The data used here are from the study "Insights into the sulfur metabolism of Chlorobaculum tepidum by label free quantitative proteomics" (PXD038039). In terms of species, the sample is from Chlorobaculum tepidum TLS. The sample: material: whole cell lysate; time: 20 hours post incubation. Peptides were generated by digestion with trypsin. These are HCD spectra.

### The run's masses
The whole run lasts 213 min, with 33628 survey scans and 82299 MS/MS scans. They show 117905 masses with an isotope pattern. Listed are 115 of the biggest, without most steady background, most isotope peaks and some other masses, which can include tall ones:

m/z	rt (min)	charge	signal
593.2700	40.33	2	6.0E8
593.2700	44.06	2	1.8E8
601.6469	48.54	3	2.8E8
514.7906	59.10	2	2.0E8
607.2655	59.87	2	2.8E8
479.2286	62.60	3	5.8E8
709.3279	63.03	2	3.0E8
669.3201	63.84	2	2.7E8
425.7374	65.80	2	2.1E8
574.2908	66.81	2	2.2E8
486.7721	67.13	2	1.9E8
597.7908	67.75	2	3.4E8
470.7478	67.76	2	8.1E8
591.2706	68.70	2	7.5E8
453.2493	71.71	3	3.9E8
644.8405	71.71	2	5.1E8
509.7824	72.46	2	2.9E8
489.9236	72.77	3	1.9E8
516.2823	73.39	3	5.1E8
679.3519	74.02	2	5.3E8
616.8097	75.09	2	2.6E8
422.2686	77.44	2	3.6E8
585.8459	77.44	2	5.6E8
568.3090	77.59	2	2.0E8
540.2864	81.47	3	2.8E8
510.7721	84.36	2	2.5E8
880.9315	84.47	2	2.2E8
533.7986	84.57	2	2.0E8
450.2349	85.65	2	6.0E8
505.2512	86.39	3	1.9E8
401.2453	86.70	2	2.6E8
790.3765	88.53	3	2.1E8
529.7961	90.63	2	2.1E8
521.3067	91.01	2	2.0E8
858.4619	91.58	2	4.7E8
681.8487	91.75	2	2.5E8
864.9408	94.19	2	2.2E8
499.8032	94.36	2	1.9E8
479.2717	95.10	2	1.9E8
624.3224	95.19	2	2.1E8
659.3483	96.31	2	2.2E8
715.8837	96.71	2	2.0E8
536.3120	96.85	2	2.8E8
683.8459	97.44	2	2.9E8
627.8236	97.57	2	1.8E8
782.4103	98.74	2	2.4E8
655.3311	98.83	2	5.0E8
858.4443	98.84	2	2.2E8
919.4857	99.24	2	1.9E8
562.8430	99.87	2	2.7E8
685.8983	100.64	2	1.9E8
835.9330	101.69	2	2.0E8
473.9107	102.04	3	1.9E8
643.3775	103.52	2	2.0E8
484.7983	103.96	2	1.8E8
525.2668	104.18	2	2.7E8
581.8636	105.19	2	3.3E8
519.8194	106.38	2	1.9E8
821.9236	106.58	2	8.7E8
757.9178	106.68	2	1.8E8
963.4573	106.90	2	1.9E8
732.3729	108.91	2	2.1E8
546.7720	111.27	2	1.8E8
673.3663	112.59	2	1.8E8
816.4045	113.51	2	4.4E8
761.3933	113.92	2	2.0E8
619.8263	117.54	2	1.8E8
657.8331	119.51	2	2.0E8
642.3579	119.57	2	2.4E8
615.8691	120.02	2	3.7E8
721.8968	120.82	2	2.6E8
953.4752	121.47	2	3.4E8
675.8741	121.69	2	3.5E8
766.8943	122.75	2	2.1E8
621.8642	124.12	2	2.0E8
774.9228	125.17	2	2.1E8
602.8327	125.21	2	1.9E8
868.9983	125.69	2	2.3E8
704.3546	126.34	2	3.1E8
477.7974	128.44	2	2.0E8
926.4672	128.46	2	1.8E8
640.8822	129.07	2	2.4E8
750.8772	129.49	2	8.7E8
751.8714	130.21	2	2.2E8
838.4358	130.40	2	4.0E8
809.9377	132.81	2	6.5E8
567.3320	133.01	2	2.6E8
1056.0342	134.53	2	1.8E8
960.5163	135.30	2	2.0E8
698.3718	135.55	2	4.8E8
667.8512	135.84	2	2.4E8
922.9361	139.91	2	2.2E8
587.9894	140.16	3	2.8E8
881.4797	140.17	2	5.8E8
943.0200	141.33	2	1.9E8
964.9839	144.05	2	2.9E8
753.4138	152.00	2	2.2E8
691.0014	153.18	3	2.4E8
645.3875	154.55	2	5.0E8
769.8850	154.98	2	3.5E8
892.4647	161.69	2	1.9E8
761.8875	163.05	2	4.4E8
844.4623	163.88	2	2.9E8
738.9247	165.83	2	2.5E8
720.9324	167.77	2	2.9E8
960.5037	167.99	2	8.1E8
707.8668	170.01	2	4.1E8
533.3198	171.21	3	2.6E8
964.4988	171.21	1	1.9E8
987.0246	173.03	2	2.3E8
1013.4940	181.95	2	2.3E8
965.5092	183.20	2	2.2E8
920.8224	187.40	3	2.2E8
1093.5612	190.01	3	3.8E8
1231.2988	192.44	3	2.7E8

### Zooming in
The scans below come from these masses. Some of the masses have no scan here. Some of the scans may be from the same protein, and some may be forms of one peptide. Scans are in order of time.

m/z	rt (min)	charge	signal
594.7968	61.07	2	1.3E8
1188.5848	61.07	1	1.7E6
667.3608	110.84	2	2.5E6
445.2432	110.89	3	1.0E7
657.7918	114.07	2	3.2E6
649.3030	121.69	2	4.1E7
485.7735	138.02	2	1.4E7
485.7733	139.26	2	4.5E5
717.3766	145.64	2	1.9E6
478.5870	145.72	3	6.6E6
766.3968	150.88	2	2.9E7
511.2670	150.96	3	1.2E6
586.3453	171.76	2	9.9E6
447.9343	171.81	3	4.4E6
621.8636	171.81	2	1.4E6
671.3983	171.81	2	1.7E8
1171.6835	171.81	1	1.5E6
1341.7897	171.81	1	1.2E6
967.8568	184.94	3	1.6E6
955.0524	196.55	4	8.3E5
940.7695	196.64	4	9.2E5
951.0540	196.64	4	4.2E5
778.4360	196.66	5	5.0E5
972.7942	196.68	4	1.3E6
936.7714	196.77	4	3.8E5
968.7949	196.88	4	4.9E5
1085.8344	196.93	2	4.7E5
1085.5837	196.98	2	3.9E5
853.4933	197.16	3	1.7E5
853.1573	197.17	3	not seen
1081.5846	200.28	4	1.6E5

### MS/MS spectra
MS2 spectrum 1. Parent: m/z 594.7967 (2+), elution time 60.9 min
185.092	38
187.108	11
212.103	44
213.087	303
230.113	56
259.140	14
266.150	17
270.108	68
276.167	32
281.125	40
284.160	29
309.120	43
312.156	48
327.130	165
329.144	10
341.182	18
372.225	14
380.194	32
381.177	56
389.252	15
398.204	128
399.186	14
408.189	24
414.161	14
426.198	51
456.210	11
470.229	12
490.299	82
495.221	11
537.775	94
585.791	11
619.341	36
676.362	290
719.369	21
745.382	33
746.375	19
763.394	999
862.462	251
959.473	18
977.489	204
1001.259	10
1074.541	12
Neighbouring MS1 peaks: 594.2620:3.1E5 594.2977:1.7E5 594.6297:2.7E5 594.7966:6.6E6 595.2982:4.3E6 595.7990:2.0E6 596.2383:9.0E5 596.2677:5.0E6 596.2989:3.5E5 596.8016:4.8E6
Peptide call: GGPDVSGETLTR, 0.99
Protein: Cytochrome bc complex cytochrome b subunit (petB, Q9F721)
Matched peaks:
ion	m/z
y2 +TR	276.167
y3 +L	389.252
y4 +T	490.299
y5 +E	619.341
y6 +G	676.362
y7 +S	763.394
y8 +V	862.462
y9 +D	977.489
y10 +P	1074.541
y10^2	537.775
b3 +GGP	212.103
b4 +D	327.130
b5 +V	426.198
y2-NH3	259.140
y3-NH3	372.225
y7-H2O	745.382
y7-NH3	746.375
y9-H2O	959.473
b4-H2O	309.120
b5-H2O	408.189
b6-H2O	495.221
a5	398.204
precursor-H2O^2	585.791
internal PD-CO	185.092
internal VS	187.108
internal PD	213.087
internal GPD	270.108
internal PDV	312.156
internal PDVS	399.186
internal PDVSG	456.210

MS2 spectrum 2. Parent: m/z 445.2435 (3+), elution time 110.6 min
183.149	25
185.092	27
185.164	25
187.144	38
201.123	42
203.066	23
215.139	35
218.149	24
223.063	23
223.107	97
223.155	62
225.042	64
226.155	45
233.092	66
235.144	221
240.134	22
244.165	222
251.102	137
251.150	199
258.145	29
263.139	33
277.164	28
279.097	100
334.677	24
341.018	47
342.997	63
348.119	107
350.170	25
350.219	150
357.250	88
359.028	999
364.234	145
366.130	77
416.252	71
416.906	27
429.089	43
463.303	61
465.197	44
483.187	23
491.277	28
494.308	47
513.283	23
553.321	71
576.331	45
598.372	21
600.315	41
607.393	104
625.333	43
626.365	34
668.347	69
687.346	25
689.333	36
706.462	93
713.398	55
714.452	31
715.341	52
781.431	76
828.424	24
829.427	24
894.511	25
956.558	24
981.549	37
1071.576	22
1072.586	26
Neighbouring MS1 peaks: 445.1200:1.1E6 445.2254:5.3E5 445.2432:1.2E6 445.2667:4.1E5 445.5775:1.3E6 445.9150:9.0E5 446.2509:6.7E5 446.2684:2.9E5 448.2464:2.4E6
Peptide call: VYDSYVLHLPK, 0.99
Protein: Cytochrome bc complex cytochrome b subunit (petB, Q9F721)
Matched peaks:
ion	m/z
y2 +PK	244.165
y3 +L	357.250
y4 +H	494.308
y5 +L	607.393
y6 +V	706.462
y8 +SY	956.558
y9 +D	1071.576
b2 +VY	263.139
b4 +DS	465.197
y2-H2O	226.155
a2	235.144
a3	350.170
y9 13C	1072.586
Apparently also in the isolation window: SPGLSLIDHQLR (3+, m/z 445.92): b2 185.092, y4 553.321, y5 668.347, y6 781.431, y7 894.511, y8 981.549

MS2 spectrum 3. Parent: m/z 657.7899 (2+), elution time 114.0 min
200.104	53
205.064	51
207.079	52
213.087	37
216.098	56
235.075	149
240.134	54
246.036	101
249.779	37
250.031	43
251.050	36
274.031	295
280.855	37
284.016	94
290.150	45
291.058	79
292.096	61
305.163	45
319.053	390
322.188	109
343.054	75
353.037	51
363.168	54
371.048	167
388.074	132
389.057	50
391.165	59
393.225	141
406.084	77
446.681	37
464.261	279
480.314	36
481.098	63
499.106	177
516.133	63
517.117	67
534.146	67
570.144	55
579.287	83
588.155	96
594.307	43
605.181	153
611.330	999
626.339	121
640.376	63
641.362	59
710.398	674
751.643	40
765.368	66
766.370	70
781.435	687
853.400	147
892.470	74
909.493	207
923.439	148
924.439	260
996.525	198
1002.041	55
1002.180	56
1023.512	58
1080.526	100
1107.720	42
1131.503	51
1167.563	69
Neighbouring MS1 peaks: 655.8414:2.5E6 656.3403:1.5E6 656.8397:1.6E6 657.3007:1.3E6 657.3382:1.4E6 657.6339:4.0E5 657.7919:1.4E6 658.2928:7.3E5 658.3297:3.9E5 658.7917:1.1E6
Peptide call: M[Oxidation]SGVASWFQ[Deamidated]ER, 0.35
Protein: Cytochrome bc complex cytochrome b subunit (petB, Q9F721), if the peptide is right
Matched peaks:
ion	m/z
y5	766.370
y6 +S	853.400
y7 +A	924.439
y8 +V	1023.512
y9 +G	1080.526
y10 +S	1167.563
b2 +M[Oxidation]S	235.075
b3 +G	292.096
b4 +V	391.165
a2	207.079

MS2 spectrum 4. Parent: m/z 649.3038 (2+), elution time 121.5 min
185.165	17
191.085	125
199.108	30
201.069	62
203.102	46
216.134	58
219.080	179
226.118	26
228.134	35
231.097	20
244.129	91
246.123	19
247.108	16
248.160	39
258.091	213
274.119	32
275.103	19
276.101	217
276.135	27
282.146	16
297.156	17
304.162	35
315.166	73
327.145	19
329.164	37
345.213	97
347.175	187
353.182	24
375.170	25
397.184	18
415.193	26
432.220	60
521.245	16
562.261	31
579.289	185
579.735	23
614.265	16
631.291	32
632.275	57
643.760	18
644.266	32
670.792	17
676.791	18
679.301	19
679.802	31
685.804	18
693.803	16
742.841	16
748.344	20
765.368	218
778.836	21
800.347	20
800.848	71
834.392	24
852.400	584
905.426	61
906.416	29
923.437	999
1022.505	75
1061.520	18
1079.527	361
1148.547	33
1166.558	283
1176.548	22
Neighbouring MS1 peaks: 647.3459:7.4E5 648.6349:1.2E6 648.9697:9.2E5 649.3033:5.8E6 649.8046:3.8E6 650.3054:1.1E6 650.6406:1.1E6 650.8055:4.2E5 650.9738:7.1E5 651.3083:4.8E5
Peptide call: MSGVASWFQER, 0.99
Protein: Cytochrome bc complex cytochrome b subunit (petB, Q9F721)
Matched peaks:
ion	m/z
y2 +ER	304.162
y3 +Q	432.220
y4 +F	579.289
y5 +W	765.368
y6 +S	852.400
y7 +A	923.437
y8 +V	1022.505
y9 +G	1079.527
y10 +S	1166.558
b2 +MS	219.080
b3 +G	276.101
b4 +V	375.170
y3-NH3	415.193
y4-NH3	562.261
y5-NH3	748.344
y6-H2O	834.392
y7-H2O	905.426
y7-NH3	906.416
y9-H2O	1061.520
y10-H2O	1148.547
b2-H2O	201.069
b3-H2O	258.091
a2	191.085
a4	347.175
internal SGV-H2O	226.118
internal GVA	228.134
internal SGV	244.129
internal SW-CO	246.123
internal SW	274.119
internal FQ	276.135
internal SGVA	315.166

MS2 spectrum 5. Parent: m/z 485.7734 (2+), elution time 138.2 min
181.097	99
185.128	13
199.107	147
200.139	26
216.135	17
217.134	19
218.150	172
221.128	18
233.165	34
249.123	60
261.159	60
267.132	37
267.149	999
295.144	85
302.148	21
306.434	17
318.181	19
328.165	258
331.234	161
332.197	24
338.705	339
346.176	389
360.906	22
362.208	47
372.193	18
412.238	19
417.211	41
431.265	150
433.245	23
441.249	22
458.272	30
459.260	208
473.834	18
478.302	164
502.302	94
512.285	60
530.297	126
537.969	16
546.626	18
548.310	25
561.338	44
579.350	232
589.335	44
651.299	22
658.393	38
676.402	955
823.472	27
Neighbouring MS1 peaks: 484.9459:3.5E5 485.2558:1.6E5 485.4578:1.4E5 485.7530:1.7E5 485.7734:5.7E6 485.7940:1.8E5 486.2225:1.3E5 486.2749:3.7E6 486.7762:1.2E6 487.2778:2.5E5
Peptide call: FFPTFLAK, 0.99
Protein: Cytochrome bc complex cytochrome b subunit (petB, Q9F721)
Matched peaks:
ion	m/z
y2 +AK	218.150
y3 +L	331.234
y4 +F	478.302
y5 +T	579.350
y6 +P	676.402
y6^2	338.705
y7 +F	823.472
y7^2	412.238
b2 +FF	295.144
y2-H2O	200.139
y5-H2O	561.338
y6-H2O	658.393
a2	267.149
internal PT-H2O	181.097
internal LA	185.128
internal PT	199.107
internal TF-CO	221.128
internal FL-CO	233.165
internal TF	249.123
internal FL	261.159
internal FPT-H2O	328.165
internal FLA	332.197
internal FPT	346.176
internal TFL	362.208
internal TFLA	433.245
internal PTFL	459.260
internal PTFLA	530.297

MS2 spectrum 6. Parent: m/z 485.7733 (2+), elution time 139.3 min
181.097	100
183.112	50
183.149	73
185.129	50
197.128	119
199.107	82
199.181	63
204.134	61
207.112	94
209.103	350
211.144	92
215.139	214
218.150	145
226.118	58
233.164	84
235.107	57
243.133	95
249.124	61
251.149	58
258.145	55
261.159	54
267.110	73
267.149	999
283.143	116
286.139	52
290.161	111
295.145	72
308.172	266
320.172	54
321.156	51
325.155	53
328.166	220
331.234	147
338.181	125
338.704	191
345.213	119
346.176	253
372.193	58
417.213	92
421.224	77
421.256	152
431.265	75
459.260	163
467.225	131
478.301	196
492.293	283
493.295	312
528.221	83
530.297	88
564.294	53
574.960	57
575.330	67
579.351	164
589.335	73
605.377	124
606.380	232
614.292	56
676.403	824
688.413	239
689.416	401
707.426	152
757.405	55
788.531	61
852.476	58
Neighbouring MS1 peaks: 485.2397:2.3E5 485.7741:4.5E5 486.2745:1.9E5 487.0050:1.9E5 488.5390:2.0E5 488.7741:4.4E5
The same precursor as scan 5. Shared peaks include scan 5's b2, y2, y3, y4, y5, y6 and y6^2.
Peptide call: FFPTFLAK, 0.99
Protein: Cytochrome bc complex cytochrome b subunit (petB, Q9F721)
Matched peaks:
ion	m/z
y2 +AK	218.150
y3 +L	331.234
y4 +F	478.301
y5 +T	579.351
y6 +P	676.403
y6^2	338.704
b2 +FF	295.145
a2	267.149
internal FPT-H2O	328.166
internal FPT	346.176
internal PTFL	459.260
internal PTFLA	530.297

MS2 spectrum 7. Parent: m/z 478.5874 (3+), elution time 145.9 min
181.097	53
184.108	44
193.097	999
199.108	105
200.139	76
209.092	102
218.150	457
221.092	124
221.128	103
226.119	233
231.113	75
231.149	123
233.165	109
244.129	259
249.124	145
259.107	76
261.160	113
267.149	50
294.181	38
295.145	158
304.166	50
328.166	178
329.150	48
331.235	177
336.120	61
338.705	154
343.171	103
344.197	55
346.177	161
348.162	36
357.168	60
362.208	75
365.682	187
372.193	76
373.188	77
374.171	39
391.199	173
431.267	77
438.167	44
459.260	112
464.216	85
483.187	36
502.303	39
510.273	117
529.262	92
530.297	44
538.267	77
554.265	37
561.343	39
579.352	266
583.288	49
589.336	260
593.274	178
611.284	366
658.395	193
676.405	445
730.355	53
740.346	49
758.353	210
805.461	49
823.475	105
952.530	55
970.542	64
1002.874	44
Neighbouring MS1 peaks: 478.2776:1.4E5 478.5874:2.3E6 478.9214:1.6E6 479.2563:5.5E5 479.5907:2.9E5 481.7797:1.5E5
Compared with scan 5, the neutral mass is about 463.21 Da heavier. The peaks in common include scan 5's y2, y3, y5, y6, y6^2 and y7. Moved by the same mass: that scan's b2 to 758.353 (b6 here).
Peptide call: GYDKFFPTFLAK, 0.99
Protein: Cytochrome bc complex cytochrome b subunit (petB, Q9F721)
Matched peaks:
ion	m/z
y2 +AK	218.150
y3 +L	331.235
y5 +TF	579.352
y6 +P	676.405
y6^2	338.705
y7 +F	823.475
y8 +F	970.542
b2 +GY	221.092
b3 +D	336.120
b4 +K	464.216
b5 +F	611.284
b6 +F	758.353
y2-H2O	200.139
y5-H2O	561.343
y6-H2O	658.395
y7-H2O	805.461
y8-H2O	952.530
b5-H2O	593.274
b6-H2O	740.346
a2	193.097
a5	583.288
a6	730.355
internal PT-H2O	181.097
internal PT	199.108
internal TF-CO	221.128
internal TF-H2O	231.113
internal FL-CO	233.165
internal DK	244.129
internal TF	249.124
internal FL	261.160
internal FF-CO	267.149
internal FF	295.145
internal FPT-H2O	328.166
internal TFL-H2O	344.197
internal FPT	346.177
internal TFL	362.208
internal DKF	391.199
internal PTFL	459.260
internal PTFLA	530.297
internal DKFF	538.267
internal YDKF	554.265

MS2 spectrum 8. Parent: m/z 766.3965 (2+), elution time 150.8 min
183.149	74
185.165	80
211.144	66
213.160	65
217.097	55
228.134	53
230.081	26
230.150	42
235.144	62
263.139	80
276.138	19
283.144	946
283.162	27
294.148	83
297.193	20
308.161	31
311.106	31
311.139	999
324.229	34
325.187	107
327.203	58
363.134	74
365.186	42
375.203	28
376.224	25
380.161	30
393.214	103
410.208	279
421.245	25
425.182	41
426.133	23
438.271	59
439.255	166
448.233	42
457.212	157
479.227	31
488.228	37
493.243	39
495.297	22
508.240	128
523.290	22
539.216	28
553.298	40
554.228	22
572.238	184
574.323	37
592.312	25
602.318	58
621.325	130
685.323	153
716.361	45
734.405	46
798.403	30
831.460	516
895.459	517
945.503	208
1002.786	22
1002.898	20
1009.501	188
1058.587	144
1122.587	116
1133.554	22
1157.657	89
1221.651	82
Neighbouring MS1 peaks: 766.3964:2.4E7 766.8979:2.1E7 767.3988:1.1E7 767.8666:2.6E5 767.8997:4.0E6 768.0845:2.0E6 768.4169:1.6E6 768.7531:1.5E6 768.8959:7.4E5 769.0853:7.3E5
Peptide call: FYVLNPIIDYM[Oxidation]K, 0.99
Protein: Cytochrome bc complex cytochrome b subunit (petB, Q9F721)
Matched peaks:
ion	m/z
y2 +M[Oxidation]K	294.148
y3 +Y	457.212
y4 +D	572.238
y5 +I	685.323
y6 +I	798.403
y7 +P	895.459
y7^2	448.233
y8 +N	1009.501
y9 +L	1122.587
y10 +V	1221.651
b2 +FY	311.139
b3 +V	410.208
b4 +L	523.290
y2-CH4SO	230.150
y2-H2O	276.138
y3-CH4SO	393.214
y4-CH4SO	508.240
y4-H2O	554.228
y5-CH4SO	621.325
y6-CH4SO	734.405
y7-CH4SO	831.460
y8-CH4SO	945.503
y9-CH4SO	1058.587
y10-CH4SO	1157.657
a2	283.144
a4	495.297
internal PI-CO	183.149
internal VL-CO	185.165
internal PI	211.144
internal VL	213.160
internal LN	228.134
internal YV-CO	235.144
internal YV	263.139
internal YM[Oxidation]	311.106
internal PII	324.229
internal LNP	325.187
internal VLN	327.203
internal YVL	376.224
internal DYM[Oxidation]	426.133
internal LNPI	438.271
internal PIID	439.255
internal IDYM[Oxidation]	539.216
internal PIIDY	602.318

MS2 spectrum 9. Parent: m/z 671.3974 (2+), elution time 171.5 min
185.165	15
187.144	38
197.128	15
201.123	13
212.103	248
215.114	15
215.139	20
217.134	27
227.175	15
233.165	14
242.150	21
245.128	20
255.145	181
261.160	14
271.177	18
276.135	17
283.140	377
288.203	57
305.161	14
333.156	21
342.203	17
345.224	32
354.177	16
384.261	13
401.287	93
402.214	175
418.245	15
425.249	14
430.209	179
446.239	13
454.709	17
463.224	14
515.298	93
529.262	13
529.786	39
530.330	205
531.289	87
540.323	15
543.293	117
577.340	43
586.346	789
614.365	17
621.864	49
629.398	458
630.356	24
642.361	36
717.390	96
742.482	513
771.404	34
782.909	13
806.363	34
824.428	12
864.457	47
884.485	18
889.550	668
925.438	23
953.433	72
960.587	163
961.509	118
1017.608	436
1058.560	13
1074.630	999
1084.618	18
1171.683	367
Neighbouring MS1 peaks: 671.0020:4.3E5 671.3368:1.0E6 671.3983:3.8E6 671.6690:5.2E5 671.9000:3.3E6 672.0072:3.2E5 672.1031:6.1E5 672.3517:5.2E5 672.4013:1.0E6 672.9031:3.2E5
Peptide call: VAPGGAFLVEILR, 0.99
Protein: Cytochrome bc complex cytochrome b subunit (petB, Q9F721)
Matched peaks:
ion	m/z
y2 +LR	288.203
y3 +I	401.287
y4 +E	530.330
y5 +V	629.398
y6 +L	742.482
y7 +F	889.550
y8 +A	960.587
y9 +G	1017.608
y10 +G	1074.630
y11 +P	1171.683
y11^2	586.346
y12^2 +A	621.864
y2-NH3	271.177
y3-NH3	384.261
y11-H2O^2	577.340
internal PGG	212.103
internal IL	227.175
internal FL-CO	233.165
internal FL	261.160
internal GAF	276.135
internal APGG	283.140
internal GGAF	333.156
internal LVE	342.203
internal PGGAF	430.209
internal PGGAFL	543.293
Apparently also in the isolation window: FMLHYNFPPFSVGEIGR (3+, m/z 671.00): y3 345.224, b4 529.262, y5 531.289, y6 630.356, y7 717.390, b6 806.363, y8 864.457, b7 953.433, y9 961.509, y10 1058.560

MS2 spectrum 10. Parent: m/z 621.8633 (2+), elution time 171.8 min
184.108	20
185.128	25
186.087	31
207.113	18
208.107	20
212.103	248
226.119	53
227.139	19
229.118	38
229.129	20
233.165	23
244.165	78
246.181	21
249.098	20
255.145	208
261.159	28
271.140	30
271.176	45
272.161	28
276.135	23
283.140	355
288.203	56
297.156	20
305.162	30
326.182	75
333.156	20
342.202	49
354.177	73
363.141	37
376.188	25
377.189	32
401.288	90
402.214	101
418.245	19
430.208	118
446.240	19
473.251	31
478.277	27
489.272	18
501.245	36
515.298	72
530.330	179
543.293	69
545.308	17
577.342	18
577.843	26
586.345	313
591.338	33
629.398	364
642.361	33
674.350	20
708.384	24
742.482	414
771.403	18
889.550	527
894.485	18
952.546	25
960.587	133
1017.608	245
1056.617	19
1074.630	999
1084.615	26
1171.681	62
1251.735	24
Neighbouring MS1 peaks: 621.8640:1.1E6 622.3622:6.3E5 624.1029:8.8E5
Relative to scan 9, this peptide measures about 99.07 Da lighter. The two peak together, so the shorter may have broken off the longer in the ion source. Shared peaks include scan 9's y5, y6, y7, y8, y9, y10, y11 and y11^2.
Peptide call: APGGAFLVEILR, 0.99
Protein: Cytochrome bc complex cytochrome b subunit (petB, Q9F721)
Matched peaks:
ion	m/z
y2 +LR	288.203
y3 +I	401.288
y4 +E	530.330
y5 +V	629.398
y6 +L	742.482
y7 +F	889.550
y8 +A	960.587
y9 +G	1017.608
y10 +G	1074.630
y11 +P	1171.681
y11^2	586.345
b3 +APG	226.119
b4 +G	283.140
b5 +A	354.177
b6 +F	501.245
y2-NH3	271.176
y10-H2O	1056.617
y11-H2O^2	577.342
b3-H2O	208.107
a4	255.145
a5	326.182
a6	473.251
internal GGA	186.087
internal PGG	212.103
internal VE	229.118
internal FL-CO	233.165
internal FL	261.159
internal GAF	276.135
internal GGAF	333.156
internal LVE	342.202
internal PGGAF	430.208
internal FLVE	489.272
internal PGGAFL	543.293

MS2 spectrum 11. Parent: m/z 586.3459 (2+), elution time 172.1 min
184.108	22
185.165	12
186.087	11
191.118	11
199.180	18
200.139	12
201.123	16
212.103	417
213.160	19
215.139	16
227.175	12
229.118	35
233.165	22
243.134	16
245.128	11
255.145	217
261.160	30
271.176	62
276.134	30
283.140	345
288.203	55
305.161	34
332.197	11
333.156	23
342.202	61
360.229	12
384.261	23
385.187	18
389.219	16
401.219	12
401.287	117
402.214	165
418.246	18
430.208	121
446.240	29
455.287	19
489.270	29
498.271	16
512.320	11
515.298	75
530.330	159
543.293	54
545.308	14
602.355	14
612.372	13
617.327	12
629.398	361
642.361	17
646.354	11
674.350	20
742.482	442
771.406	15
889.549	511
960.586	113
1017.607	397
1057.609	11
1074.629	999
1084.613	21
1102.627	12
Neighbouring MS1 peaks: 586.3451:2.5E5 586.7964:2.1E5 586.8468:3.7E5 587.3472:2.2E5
Relative to scan 10, this peptide measures about 71.03 Da lighter. Shared peaks include scan 10's y3, y4, y5, y6, y7, y8, y9 and y10. Moved by the same mass: scan 10's b4 to 212.103 (b3 here), b5 to 283.140 (b4 here), b6 to 430.208 (b5 here).
Peptide call: PGGAFLVEILR, 0.99
Protein: Cytochrome bc complex cytochrome b subunit (petB, Q9F721)
Matched peaks:
ion	m/z
y2 +LR	288.203
y3 +I	401.287
y4 +E	530.330
y5 +V	629.398
y6 +L	742.482
y7 +F	889.549
y8 +A	960.586
y9 +G	1017.607
y10 +G	1074.629
b3 +PGG	212.103
b4 +A	283.140
b5 +F	430.208
b6 +L	543.293
b7 +V	642.361
b8 +E	771.406
y2-NH3	271.176
y3-NH3	384.261
y4-H2O	512.320
y5-NH3	612.372
y10-NH3	1057.609
a3	184.108
a4	255.145
a5	402.214
a6	515.298
internal LV-CO	185.165
internal GGA	186.087
internal IL-CO	199.180
internal VE-CO	201.123
internal LV	213.160
internal EI-CO	215.139
internal IL	227.175
internal VE	229.118
internal FL-CO	233.165
internal EI	243.134
internal FL	261.160
internal GAF	276.134
internal AFL	332.197
internal GGAF	333.156
internal LVE	342.202
internal FLV	360.229
internal GAFL	389.219
internal LVEI	455.287
internal FLVE	489.270

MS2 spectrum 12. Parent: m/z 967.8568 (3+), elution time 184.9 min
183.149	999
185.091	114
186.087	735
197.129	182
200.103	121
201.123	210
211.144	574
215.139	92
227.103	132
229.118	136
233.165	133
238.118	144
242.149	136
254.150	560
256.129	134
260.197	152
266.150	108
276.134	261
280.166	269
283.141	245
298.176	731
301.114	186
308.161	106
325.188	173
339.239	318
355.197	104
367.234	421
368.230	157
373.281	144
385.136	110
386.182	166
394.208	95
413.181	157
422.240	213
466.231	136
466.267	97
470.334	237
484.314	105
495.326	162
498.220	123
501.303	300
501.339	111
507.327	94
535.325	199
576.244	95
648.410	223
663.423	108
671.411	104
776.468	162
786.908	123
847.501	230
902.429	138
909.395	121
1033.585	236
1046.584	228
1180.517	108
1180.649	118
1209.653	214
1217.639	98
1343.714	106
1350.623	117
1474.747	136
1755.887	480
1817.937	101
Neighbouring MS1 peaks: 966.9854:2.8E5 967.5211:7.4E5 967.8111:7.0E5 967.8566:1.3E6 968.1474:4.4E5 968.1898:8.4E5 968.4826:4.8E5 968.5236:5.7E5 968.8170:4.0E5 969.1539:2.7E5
Peptide call: ANPLSPAPVGIKPEWYFWAQFQLLK isolated at M+1, 0.99
Protein: Cytochrome bc complex cytochrome b subunit (petB, Q9F721)
Matched peaks:
ion	m/z
y2 +LK	260.197
y3 +L	373.281
y4 +Q	501.339
y5 +F	648.410
y6 +Q	776.468
y7 +A	847.501
y8 +W	1033.585
y9 +F	1180.649
y10 +Y	1343.714
y13 +PEW	1755.887
y20^2	1209.653
b2 +AN	186.087
b3 +P	283.141
y4-NH3	484.314
b5-NH3	466.231
internal SPA-H2O	238.118
internal PVG	254.150
internal SPA	256.129
internal PAP	266.150
internal PLS-H2O	280.166
internal PLS	298.176
internal NPL	325.188
internal IKP	339.239
internal KPE	355.197
internal PVGI	367.234
internal WAQ	386.182
internal PEW	413.181
internal PAPVG	422.240
internal PLSPA	466.267
internal PVGIK	495.326
internal PAPVGI	535.325
internal PEWY	576.244
internal PEWYFW	909.395

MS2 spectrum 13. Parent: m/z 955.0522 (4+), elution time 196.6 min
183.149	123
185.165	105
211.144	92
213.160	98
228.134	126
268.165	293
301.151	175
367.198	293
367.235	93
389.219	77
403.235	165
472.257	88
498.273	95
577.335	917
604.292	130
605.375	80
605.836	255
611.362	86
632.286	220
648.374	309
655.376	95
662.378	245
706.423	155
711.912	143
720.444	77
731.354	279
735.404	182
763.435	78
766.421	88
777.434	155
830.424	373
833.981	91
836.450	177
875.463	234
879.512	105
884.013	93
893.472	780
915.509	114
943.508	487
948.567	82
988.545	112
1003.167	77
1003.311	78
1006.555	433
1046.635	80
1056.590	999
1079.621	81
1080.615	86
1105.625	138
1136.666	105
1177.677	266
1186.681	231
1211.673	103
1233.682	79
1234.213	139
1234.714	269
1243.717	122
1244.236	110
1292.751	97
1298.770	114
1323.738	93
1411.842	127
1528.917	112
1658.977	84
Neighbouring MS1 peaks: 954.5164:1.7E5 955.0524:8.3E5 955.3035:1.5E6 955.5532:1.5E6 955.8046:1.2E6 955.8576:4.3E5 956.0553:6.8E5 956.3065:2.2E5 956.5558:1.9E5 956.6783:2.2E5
Peptide call: M[Oxidation]FSLHVVLLPGLVMLVLAAHLTLVQVLGTSAPIGYK, 0.99
Protein: Cytochrome bc complex cytochrome b subunit (petB, Q9F721)
Matched peaks:
ion	m/z
y3 +GYK	367.198
y5 +PI	577.335
y6 +A	648.374
y7 +S	735.404
y8 +T	836.450
y9 +G	893.472
y10 +L	1006.555
y11 +V	1105.625
y12 +Q	1233.682
b5	632.286
b6 +V	731.354
b7 +V	830.424
b8 +L	943.508
b8^2	472.257
b9 +L	1056.590
b11^2 +PG	605.836
b12 +L	1323.738
b12^2	662.378
b13^2 +V	711.912
b14^2 +M	777.434
b15^2 +L	833.981
b20^2	1079.621
b22^2 +LT	1186.681
b24^2 +LV	1292.751
y9-H2O	875.463
y10-H2O	988.545
b7-CH4SO	766.421
b8-CH4SO	879.512
b22-H2O^2	1177.677
b23-H2O^2	1234.213
a5	604.292
a8	915.509
internal LP-CO	183.149
internal VL-CO	185.165
internal LP	211.144
internal VL	213.160
internal VQ	228.134
internal LPG	268.165
internal PGLV	367.235
internal PGLVM	498.273
internal PGLVML	611.362
b23-H2O^2 13C	1234.714

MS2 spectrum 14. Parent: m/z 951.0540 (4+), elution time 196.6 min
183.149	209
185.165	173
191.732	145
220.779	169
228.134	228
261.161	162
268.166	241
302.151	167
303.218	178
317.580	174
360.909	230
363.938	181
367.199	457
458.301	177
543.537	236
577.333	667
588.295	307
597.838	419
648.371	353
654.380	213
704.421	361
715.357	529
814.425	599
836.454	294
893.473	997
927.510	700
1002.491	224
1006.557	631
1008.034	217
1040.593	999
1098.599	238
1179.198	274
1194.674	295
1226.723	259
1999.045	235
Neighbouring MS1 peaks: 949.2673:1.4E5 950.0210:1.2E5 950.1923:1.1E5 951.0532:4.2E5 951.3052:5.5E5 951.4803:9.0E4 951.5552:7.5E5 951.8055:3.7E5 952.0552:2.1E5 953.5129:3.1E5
Relative to scan 13, this peptide measures about 15.99 Da lighter. Shared peaks include scan 13's y3, y5, y6, y8, y9 and y10. Shifted by that mass, divided by the ion's charge: scan 13's b6 to 715.357, b7 to 814.425, b8 to 927.510, b9 to 1040.593, b11^2 to 597.838.
Peptide call: MFSLHVVLLPGLVMLVLAAHLTLVQVLGTSAPIGYK, 0.90
Protein: Cytochrome bc complex cytochrome b subunit (petB, Q9F721)
Matched peaks:
ion	m/z
y3 +GYK	367.199
y5 +PI	577.333
y6 +A	648.371
y8 +TS	836.454
y9 +G	893.473
y10 +L	1006.557
b6	715.357
b7 +V	814.425
b8 +L	927.510
b9 +L	1040.593
b11 +PG	1194.674
b11^2	597.838
b12^2 +L	654.380
internal VQ	228.134
internal LPG	268.166

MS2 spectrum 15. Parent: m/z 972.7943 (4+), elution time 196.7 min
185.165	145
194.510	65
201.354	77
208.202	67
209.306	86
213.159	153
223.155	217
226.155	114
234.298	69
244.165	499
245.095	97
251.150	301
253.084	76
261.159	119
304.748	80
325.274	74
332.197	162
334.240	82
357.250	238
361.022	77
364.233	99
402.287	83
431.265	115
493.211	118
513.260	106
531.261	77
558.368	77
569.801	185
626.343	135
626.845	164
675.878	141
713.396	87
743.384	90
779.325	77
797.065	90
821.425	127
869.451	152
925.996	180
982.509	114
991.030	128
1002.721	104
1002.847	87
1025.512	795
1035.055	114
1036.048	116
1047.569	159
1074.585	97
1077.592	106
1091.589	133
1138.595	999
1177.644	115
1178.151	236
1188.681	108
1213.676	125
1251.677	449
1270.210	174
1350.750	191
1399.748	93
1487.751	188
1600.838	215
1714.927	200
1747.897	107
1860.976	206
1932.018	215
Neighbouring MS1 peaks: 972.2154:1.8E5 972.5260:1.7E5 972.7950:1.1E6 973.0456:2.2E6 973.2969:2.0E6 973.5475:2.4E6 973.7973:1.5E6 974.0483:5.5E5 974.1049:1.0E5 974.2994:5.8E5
Peptide call: KSPM[Oxidation]FTIFGLLVLAFLLINTYRVYDSYVLHLPK, 0.90
Protein: Cytochrome bc complex cytochrome b subunit (petB, Q9F721)
Matched peaks:
ion	m/z
y2 +PK	244.165
y3 +L	357.250
y16^2	991.030
y17^2 +L	1047.569
y19^2 +FL	1177.644
b7	821.425
b9 +FG	1025.512
b9^2	513.260
b10 +L	1138.595
b10^2	569.801
b11 +L	1251.677
b11^2	626.343
b12 +V	1350.750
b12^2	675.878
y2-H2O	226.155
y16-NH3^2	982.509
internal LV-CO	185.165
internal LV	213.159
internal LH-CO	223.155
internal PM[Oxidation]	245.095
internal LH	251.150
internal IF	261.159
internal LAF	332.197
internal LHL	364.233
internal IFGL	431.265
internal PM[Oxidation]FT	493.211
b11^2 13C	626.845
y19^2 13C	1178.151

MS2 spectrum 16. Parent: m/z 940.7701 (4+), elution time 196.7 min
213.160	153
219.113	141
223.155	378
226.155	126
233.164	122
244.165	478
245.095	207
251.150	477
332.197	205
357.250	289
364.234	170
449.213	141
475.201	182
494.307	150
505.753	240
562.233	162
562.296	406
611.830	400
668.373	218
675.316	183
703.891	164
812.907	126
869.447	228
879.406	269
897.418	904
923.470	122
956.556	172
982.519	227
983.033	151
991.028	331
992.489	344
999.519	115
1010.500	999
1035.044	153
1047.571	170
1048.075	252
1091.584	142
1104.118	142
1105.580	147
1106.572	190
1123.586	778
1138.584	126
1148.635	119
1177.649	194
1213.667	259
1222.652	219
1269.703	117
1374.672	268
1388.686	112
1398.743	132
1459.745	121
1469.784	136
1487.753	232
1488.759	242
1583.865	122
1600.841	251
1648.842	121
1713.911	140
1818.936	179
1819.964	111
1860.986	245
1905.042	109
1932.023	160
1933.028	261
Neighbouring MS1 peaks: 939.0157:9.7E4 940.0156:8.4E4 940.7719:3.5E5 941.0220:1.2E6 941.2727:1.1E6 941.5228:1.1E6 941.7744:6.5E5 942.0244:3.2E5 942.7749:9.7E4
Relative to scan 15, the neutral mass is about 128.10 Da lighter. The peaks in common include that scan's y2, y3, y16^2, y17^2 and y19^2. Shifted by that mass: that scan's b9 to 897.418 (b8 here), b10 to 1010.500 (b9 here), b11 to 1123.586 (b10 here), b12 to 1222.652 (b11 here).
Peptide call: SPM[Oxidation]FTIFGLLVLAFLLINTYRVYDSYVLHLPK, 0.60 / PSM[Oxidation]FTIFGLLVLAFLLINTYRVYDSYVLHLPK, 0.30
Protein: Cytochrome bc complex cytochrome b subunit (petB, Q9F721), if the peptide is right
Matched peaks under the best match:
ion	m/z
y2 +PK	244.165
y3 +L	357.250
y4 +H	494.307
y8	956.556
y16^2	991.028
y17^2 +L	1047.571
y18^2 +L	1104.118
y19^2 +F	1177.649
y21^2 +LA	1269.703
b8	897.418
b9 +L	1010.500
b10 +L	1123.586
b11 +V	1222.652
y2-H2O	226.155
y16-NH3^2	982.519
b5-H2O	562.233
b6-H2O	675.316
b8-H2O	879.406
b9-H2O	992.489
b10-H2O	1105.580
internal LV	213.160
internal AF	219.113
internal LH-CO	223.155
internal PM[Oxidation]	245.095
internal LH	251.150
internal LAF	332.197
internal LHL	364.234
y17^2 13C	1048.075

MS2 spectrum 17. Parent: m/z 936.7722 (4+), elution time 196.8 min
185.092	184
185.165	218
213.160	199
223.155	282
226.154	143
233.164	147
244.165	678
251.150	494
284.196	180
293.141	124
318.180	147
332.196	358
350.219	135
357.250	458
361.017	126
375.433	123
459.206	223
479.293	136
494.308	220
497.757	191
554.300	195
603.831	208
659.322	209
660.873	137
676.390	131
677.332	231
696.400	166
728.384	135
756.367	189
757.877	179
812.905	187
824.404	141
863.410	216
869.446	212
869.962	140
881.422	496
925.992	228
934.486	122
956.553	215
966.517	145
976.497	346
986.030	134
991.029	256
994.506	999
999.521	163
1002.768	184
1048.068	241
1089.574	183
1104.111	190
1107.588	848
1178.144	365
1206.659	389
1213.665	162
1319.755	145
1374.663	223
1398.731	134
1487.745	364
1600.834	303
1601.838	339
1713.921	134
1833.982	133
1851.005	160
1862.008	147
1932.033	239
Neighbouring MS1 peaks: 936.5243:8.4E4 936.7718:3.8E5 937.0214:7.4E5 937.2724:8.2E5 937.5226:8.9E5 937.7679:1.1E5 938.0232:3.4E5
Relative to scan 2, this peptide measures about 2410.35 Da heavier. Shared peaks include that scan's y2, y3, y4 and y8.
Peptide call: SPMFTIFGLLVLAFLLINTYRVYDSYVLHLPK, 0.90
Protein: Cytochrome bc complex cytochrome b subunit (petB, Q9F721)
Matched peaks:
ion	m/z
y2 +PK	244.165
y3 +L	357.250
y4 +H	494.308
y8	956.553
y15^2	934.486
y16^2 +I	991.029
y18^2 +LL	1104.111
b2 +SP	185.092
b6	677.332
b7 +F	824.404
b8 +G	881.422
b9 +L	994.506
b10 +L	1107.588
b11 +V	1206.659
y2-H2O	226.154
b6-H2O	659.322
b8-H2O	863.410
b9-H2O	976.497
b10-H2O	1089.574
a9	966.517
internal LV-CO	185.165
internal LV	213.160
internal LH-CO	223.155
internal LH	251.150
internal GLL	284.196
internal IFG	318.180
internal LAF	332.196
internal VLH	350.219

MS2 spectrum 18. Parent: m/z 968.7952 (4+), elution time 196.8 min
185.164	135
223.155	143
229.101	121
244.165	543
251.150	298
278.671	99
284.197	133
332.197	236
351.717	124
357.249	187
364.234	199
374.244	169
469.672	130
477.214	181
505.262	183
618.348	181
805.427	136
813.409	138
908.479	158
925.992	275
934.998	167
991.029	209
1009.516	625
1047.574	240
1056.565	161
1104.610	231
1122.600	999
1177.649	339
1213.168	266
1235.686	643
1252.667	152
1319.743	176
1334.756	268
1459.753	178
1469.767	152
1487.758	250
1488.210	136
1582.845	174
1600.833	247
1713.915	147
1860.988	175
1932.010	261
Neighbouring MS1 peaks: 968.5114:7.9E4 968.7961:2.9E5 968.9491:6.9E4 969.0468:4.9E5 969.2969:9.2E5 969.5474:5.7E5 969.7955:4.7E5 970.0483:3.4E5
Relative to scan 15, this peptide measures about 16.00 Da lighter. The peaks in common include scan 15's y2, y3, y16^2, y17^2 and y19^2. Moved by the same mass, divided by the ion's charge: that scan's b7 to 805.427, b9 to 1009.516, b9^2 to 505.262, b10 to 1122.600, b11 to 1235.686.
Peptide call: KSPMFTIFGLLVLAFLLINTYRVYDSYVLHLPK, 0.90
Protein: Cytochrome bc complex cytochrome b subunit (petB, Q9F721)
Matched peaks:
ion	m/z
y2 +PK	244.165
y3 +L	357.249
y16^2	991.029
y17^2 +L	1047.574
y19^2 +FL	1177.649
y20^2 +A	1213.168
b7	805.427
b9 +FG	1009.516
b9^2	505.262
b10 +L	1122.600
b11 +L	1235.686
b11^2	618.348
b12 +V	1334.756
internal LH-CO	223.155
internal PM	229.101
internal LH	251.150
internal GLL	284.197
internal LAF	332.197
internal LHL	364.234
internal FLL	374.244
internal PMFT	477.214

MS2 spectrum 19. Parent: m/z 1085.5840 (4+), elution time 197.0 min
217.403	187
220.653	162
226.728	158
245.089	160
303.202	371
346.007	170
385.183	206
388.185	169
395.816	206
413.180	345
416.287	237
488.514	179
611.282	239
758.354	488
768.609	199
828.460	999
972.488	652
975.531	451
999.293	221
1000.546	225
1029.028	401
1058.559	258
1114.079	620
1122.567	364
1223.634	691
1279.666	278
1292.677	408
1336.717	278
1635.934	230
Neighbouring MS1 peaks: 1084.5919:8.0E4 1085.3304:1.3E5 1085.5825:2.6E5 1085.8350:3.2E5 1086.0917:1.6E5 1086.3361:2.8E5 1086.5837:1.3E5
Peptide call: GYDKFFPTFLAKDGIGWLIGFALLVYLAVM[Oxidation]FPWEIGVK isolated at M+1, 0.90
Protein: Cytochrome bc complex cytochrome b subunit (petB, Q9F721)
Matched peaks:
ion	m/z
y3 +GVK	303.202
y4 +I	416.287
y7 +PWE	828.460
y8 +F	975.531
y9 +M[Oxidation]	1122.567
y11 +AV	1292.677
b5	611.282
b6 +F	758.354
b17^2	972.488
b18^2 +L	1029.028
b20^2 +IG	1114.079
b23^2 +FAL	1279.666
internal PWE	413.180

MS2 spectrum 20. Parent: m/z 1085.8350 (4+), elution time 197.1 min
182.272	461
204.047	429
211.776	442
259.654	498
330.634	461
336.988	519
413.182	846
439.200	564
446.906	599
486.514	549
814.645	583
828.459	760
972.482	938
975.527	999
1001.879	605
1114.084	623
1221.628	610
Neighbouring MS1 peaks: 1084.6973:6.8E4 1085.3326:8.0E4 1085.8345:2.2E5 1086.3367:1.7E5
Peptide call: GYDKFFPTFLAKDGIGWLIGFALLVYLAVM[Oxidation]FPWEIGVK isolated at M+2, 0.60
Protein: Cytochrome bc complex cytochrome b subunit (petB, Q9F721), if the peptide is right
Matched peaks:
ion	m/z
y7	828.459
y8 +F	975.527
y10 +VM[Oxidation]	1221.628
b17^2	972.482
b20^2 +LIG	1114.084
internal PWE	413.182

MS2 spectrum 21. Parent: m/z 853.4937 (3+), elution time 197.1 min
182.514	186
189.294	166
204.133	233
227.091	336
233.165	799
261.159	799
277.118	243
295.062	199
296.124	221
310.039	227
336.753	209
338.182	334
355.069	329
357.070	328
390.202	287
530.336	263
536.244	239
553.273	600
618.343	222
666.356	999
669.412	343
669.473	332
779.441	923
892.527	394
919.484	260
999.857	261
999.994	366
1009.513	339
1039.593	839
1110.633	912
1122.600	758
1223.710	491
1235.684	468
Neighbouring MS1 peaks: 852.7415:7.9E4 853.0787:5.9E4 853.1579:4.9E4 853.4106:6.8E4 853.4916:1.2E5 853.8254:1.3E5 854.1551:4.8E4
Peptide call: KSPMFTIFGLLVLAFLLINTYR isolated at M+1, 0.99
Protein: Cytochrome bc complex cytochrome b subunit (petB, Q9F721)
Matched peaks:
ion	m/z
y2 +YR	338.182
y4 +NT	553.273
y5 +I	666.356
y6 +L	779.441
y7 +L	892.527
y8 +F	1039.593
y9 +A	1110.633
y10 +L	1223.710
b9	1009.513
b10 +L	1122.600
b11 +L	1235.684
b11^2	618.343
y4-NH3	536.244
internal IF-CO	233.165
internal IF	261.159

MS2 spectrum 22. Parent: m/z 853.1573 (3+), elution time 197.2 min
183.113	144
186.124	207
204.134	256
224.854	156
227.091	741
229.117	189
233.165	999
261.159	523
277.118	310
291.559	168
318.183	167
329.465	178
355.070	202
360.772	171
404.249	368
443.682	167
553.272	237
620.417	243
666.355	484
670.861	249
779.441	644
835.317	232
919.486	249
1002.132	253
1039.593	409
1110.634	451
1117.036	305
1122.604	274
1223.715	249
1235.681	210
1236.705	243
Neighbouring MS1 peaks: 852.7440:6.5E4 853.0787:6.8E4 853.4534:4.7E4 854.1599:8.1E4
Peptide call: KSPMFTIFGLLVLAFLLINTYR, 0.90
Protein: Cytochrome bc complex cytochrome b subunit (petB, Q9F721)
Matched peaks:
ion	m/z
y4	553.272
y5 +I	666.355
y6 +L	779.441
y8 +FL	1039.593
y9 +A	1110.634
y10 +L	1223.715
b10	1122.604
b11 +L	1235.681
internal IFG	318.183

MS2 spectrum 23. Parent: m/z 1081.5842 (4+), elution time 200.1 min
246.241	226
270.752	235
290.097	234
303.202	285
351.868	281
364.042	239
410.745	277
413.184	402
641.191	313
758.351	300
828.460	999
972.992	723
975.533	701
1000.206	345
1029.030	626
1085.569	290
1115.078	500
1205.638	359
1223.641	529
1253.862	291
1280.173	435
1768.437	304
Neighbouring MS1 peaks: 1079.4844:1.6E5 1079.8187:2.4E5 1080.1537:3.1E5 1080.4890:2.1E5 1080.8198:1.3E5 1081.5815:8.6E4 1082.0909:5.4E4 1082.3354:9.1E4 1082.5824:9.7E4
Peptide call: GYDKFFPTFLAKDGIGWLIGFALLVYLAVMFPWEIGVK isolated at M+1, 0.60
Protein: Cytochrome bc complex cytochrome b subunit (petB, Q9F721), if the peptide is right
Matched peaks:
ion	m/z
y3 +GVK	303.202
y7	828.460
y8 +F	975.533
y10 +VM	1205.638
b6	758.351
b18^2	1029.030
b19^2 +I	1085.569
internal PWE	413.184

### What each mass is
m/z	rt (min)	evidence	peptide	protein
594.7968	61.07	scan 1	GGPDVSGETLTR	petB
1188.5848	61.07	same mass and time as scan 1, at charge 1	GGPDVSGETLTR	petB
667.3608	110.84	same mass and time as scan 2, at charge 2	VYDSYVLHLPK	petB
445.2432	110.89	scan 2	VYDSYVLHLPK	petB
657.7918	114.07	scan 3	M[Oxidation]SGVASWFQ[Deamidated]ER (only a guess)	petB, if the peptide is right
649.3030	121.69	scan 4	MSGVASWFQER	petB
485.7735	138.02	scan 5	FFPTFLAK	petB
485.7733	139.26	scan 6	FFPTFLAK	petB
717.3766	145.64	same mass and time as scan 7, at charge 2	GYDKFFPTFLAK	petB
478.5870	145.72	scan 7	GYDKFFPTFLAK	petB
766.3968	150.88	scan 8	FYVLNPIIDYM[Oxidation]K	petB
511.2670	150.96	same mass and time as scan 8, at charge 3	FYVLNPIIDYM[Oxidation]K	petB
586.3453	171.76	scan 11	PGGAFLVEILR	petB
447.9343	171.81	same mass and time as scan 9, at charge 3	VAPGGAFLVEILR	petB
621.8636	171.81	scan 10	APGGAFLVEILR	petB
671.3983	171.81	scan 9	VAPGGAFLVEILR	petB
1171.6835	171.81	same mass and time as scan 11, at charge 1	PGGAFLVEILR	petB
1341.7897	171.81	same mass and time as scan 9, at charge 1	VAPGGAFLVEILR	petB
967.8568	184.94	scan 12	ANPLSPAPVGIKPEWYFWAQFQLLK isolated at M+1	petB
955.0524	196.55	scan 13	M[Oxidation]FSLHVVLLPGLVMLVLAAHLTLVQVLGTSAPIGYK	petB
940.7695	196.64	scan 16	SPM[Oxidation]FTIFGLLVLAFLLINTYRVYDSYVLHLPK (uncertain)	petB, if the peptide is right
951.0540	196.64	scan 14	MFSLHVVLLPGLVMLVLAAHLTLVQVLGTSAPIGYK	petB
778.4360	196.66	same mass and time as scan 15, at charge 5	KSPM[Oxidation]FTIFGLLVLAFLLINTYRVYDSYVLHLPK	petB
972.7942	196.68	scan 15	KSPM[Oxidation]FTIFGLLVLAFLLINTYRVYDSYVLHLPK	petB
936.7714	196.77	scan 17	SPMFTIFGLLVLAFLLINTYRVYDSYVLHLPK	petB
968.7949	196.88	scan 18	KSPMFTIFGLLVLAFLLINTYRVYDSYVLHLPK	petB
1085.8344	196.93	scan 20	GYDKFFPTFLAKDGIGWLIGFALLVYLAVM[Oxidation]FPWEIGVK isolated at M+2 (uncertain)	petB, if the peptide is right
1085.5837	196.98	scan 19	GYDKFFPTFLAKDGIGWLIGFALLVYLAVM[Oxidation]FPWEIGVK isolated at M+1	petB
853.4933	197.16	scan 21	KSPMFTIFGLLVLAFLLINTYR isolated at M+1	petB
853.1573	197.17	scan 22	KSPMFTIFGLLVLAFLLINTYR	petB
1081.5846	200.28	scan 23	GYDKFFPTFLAKDGIGWLIGFALLVYLAVMFPWEIGVK isolated at M+1 (uncertain)	petB, if the peptide is right

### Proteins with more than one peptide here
- Scans 1, 2, 4, 5, 6, 7, 8, 9, 10, 11, 12, 13, 14, 15, 17, 18, 19, 21 and 22: 15 peptides of Cytochrome bc complex cytochrome b subunit (petB, Q9F721). These scans cover residues 72-94, 230-290, 297-359 and 396-428 of its 428 residues. Scans 3, 16, 20 and 23 may belong here too.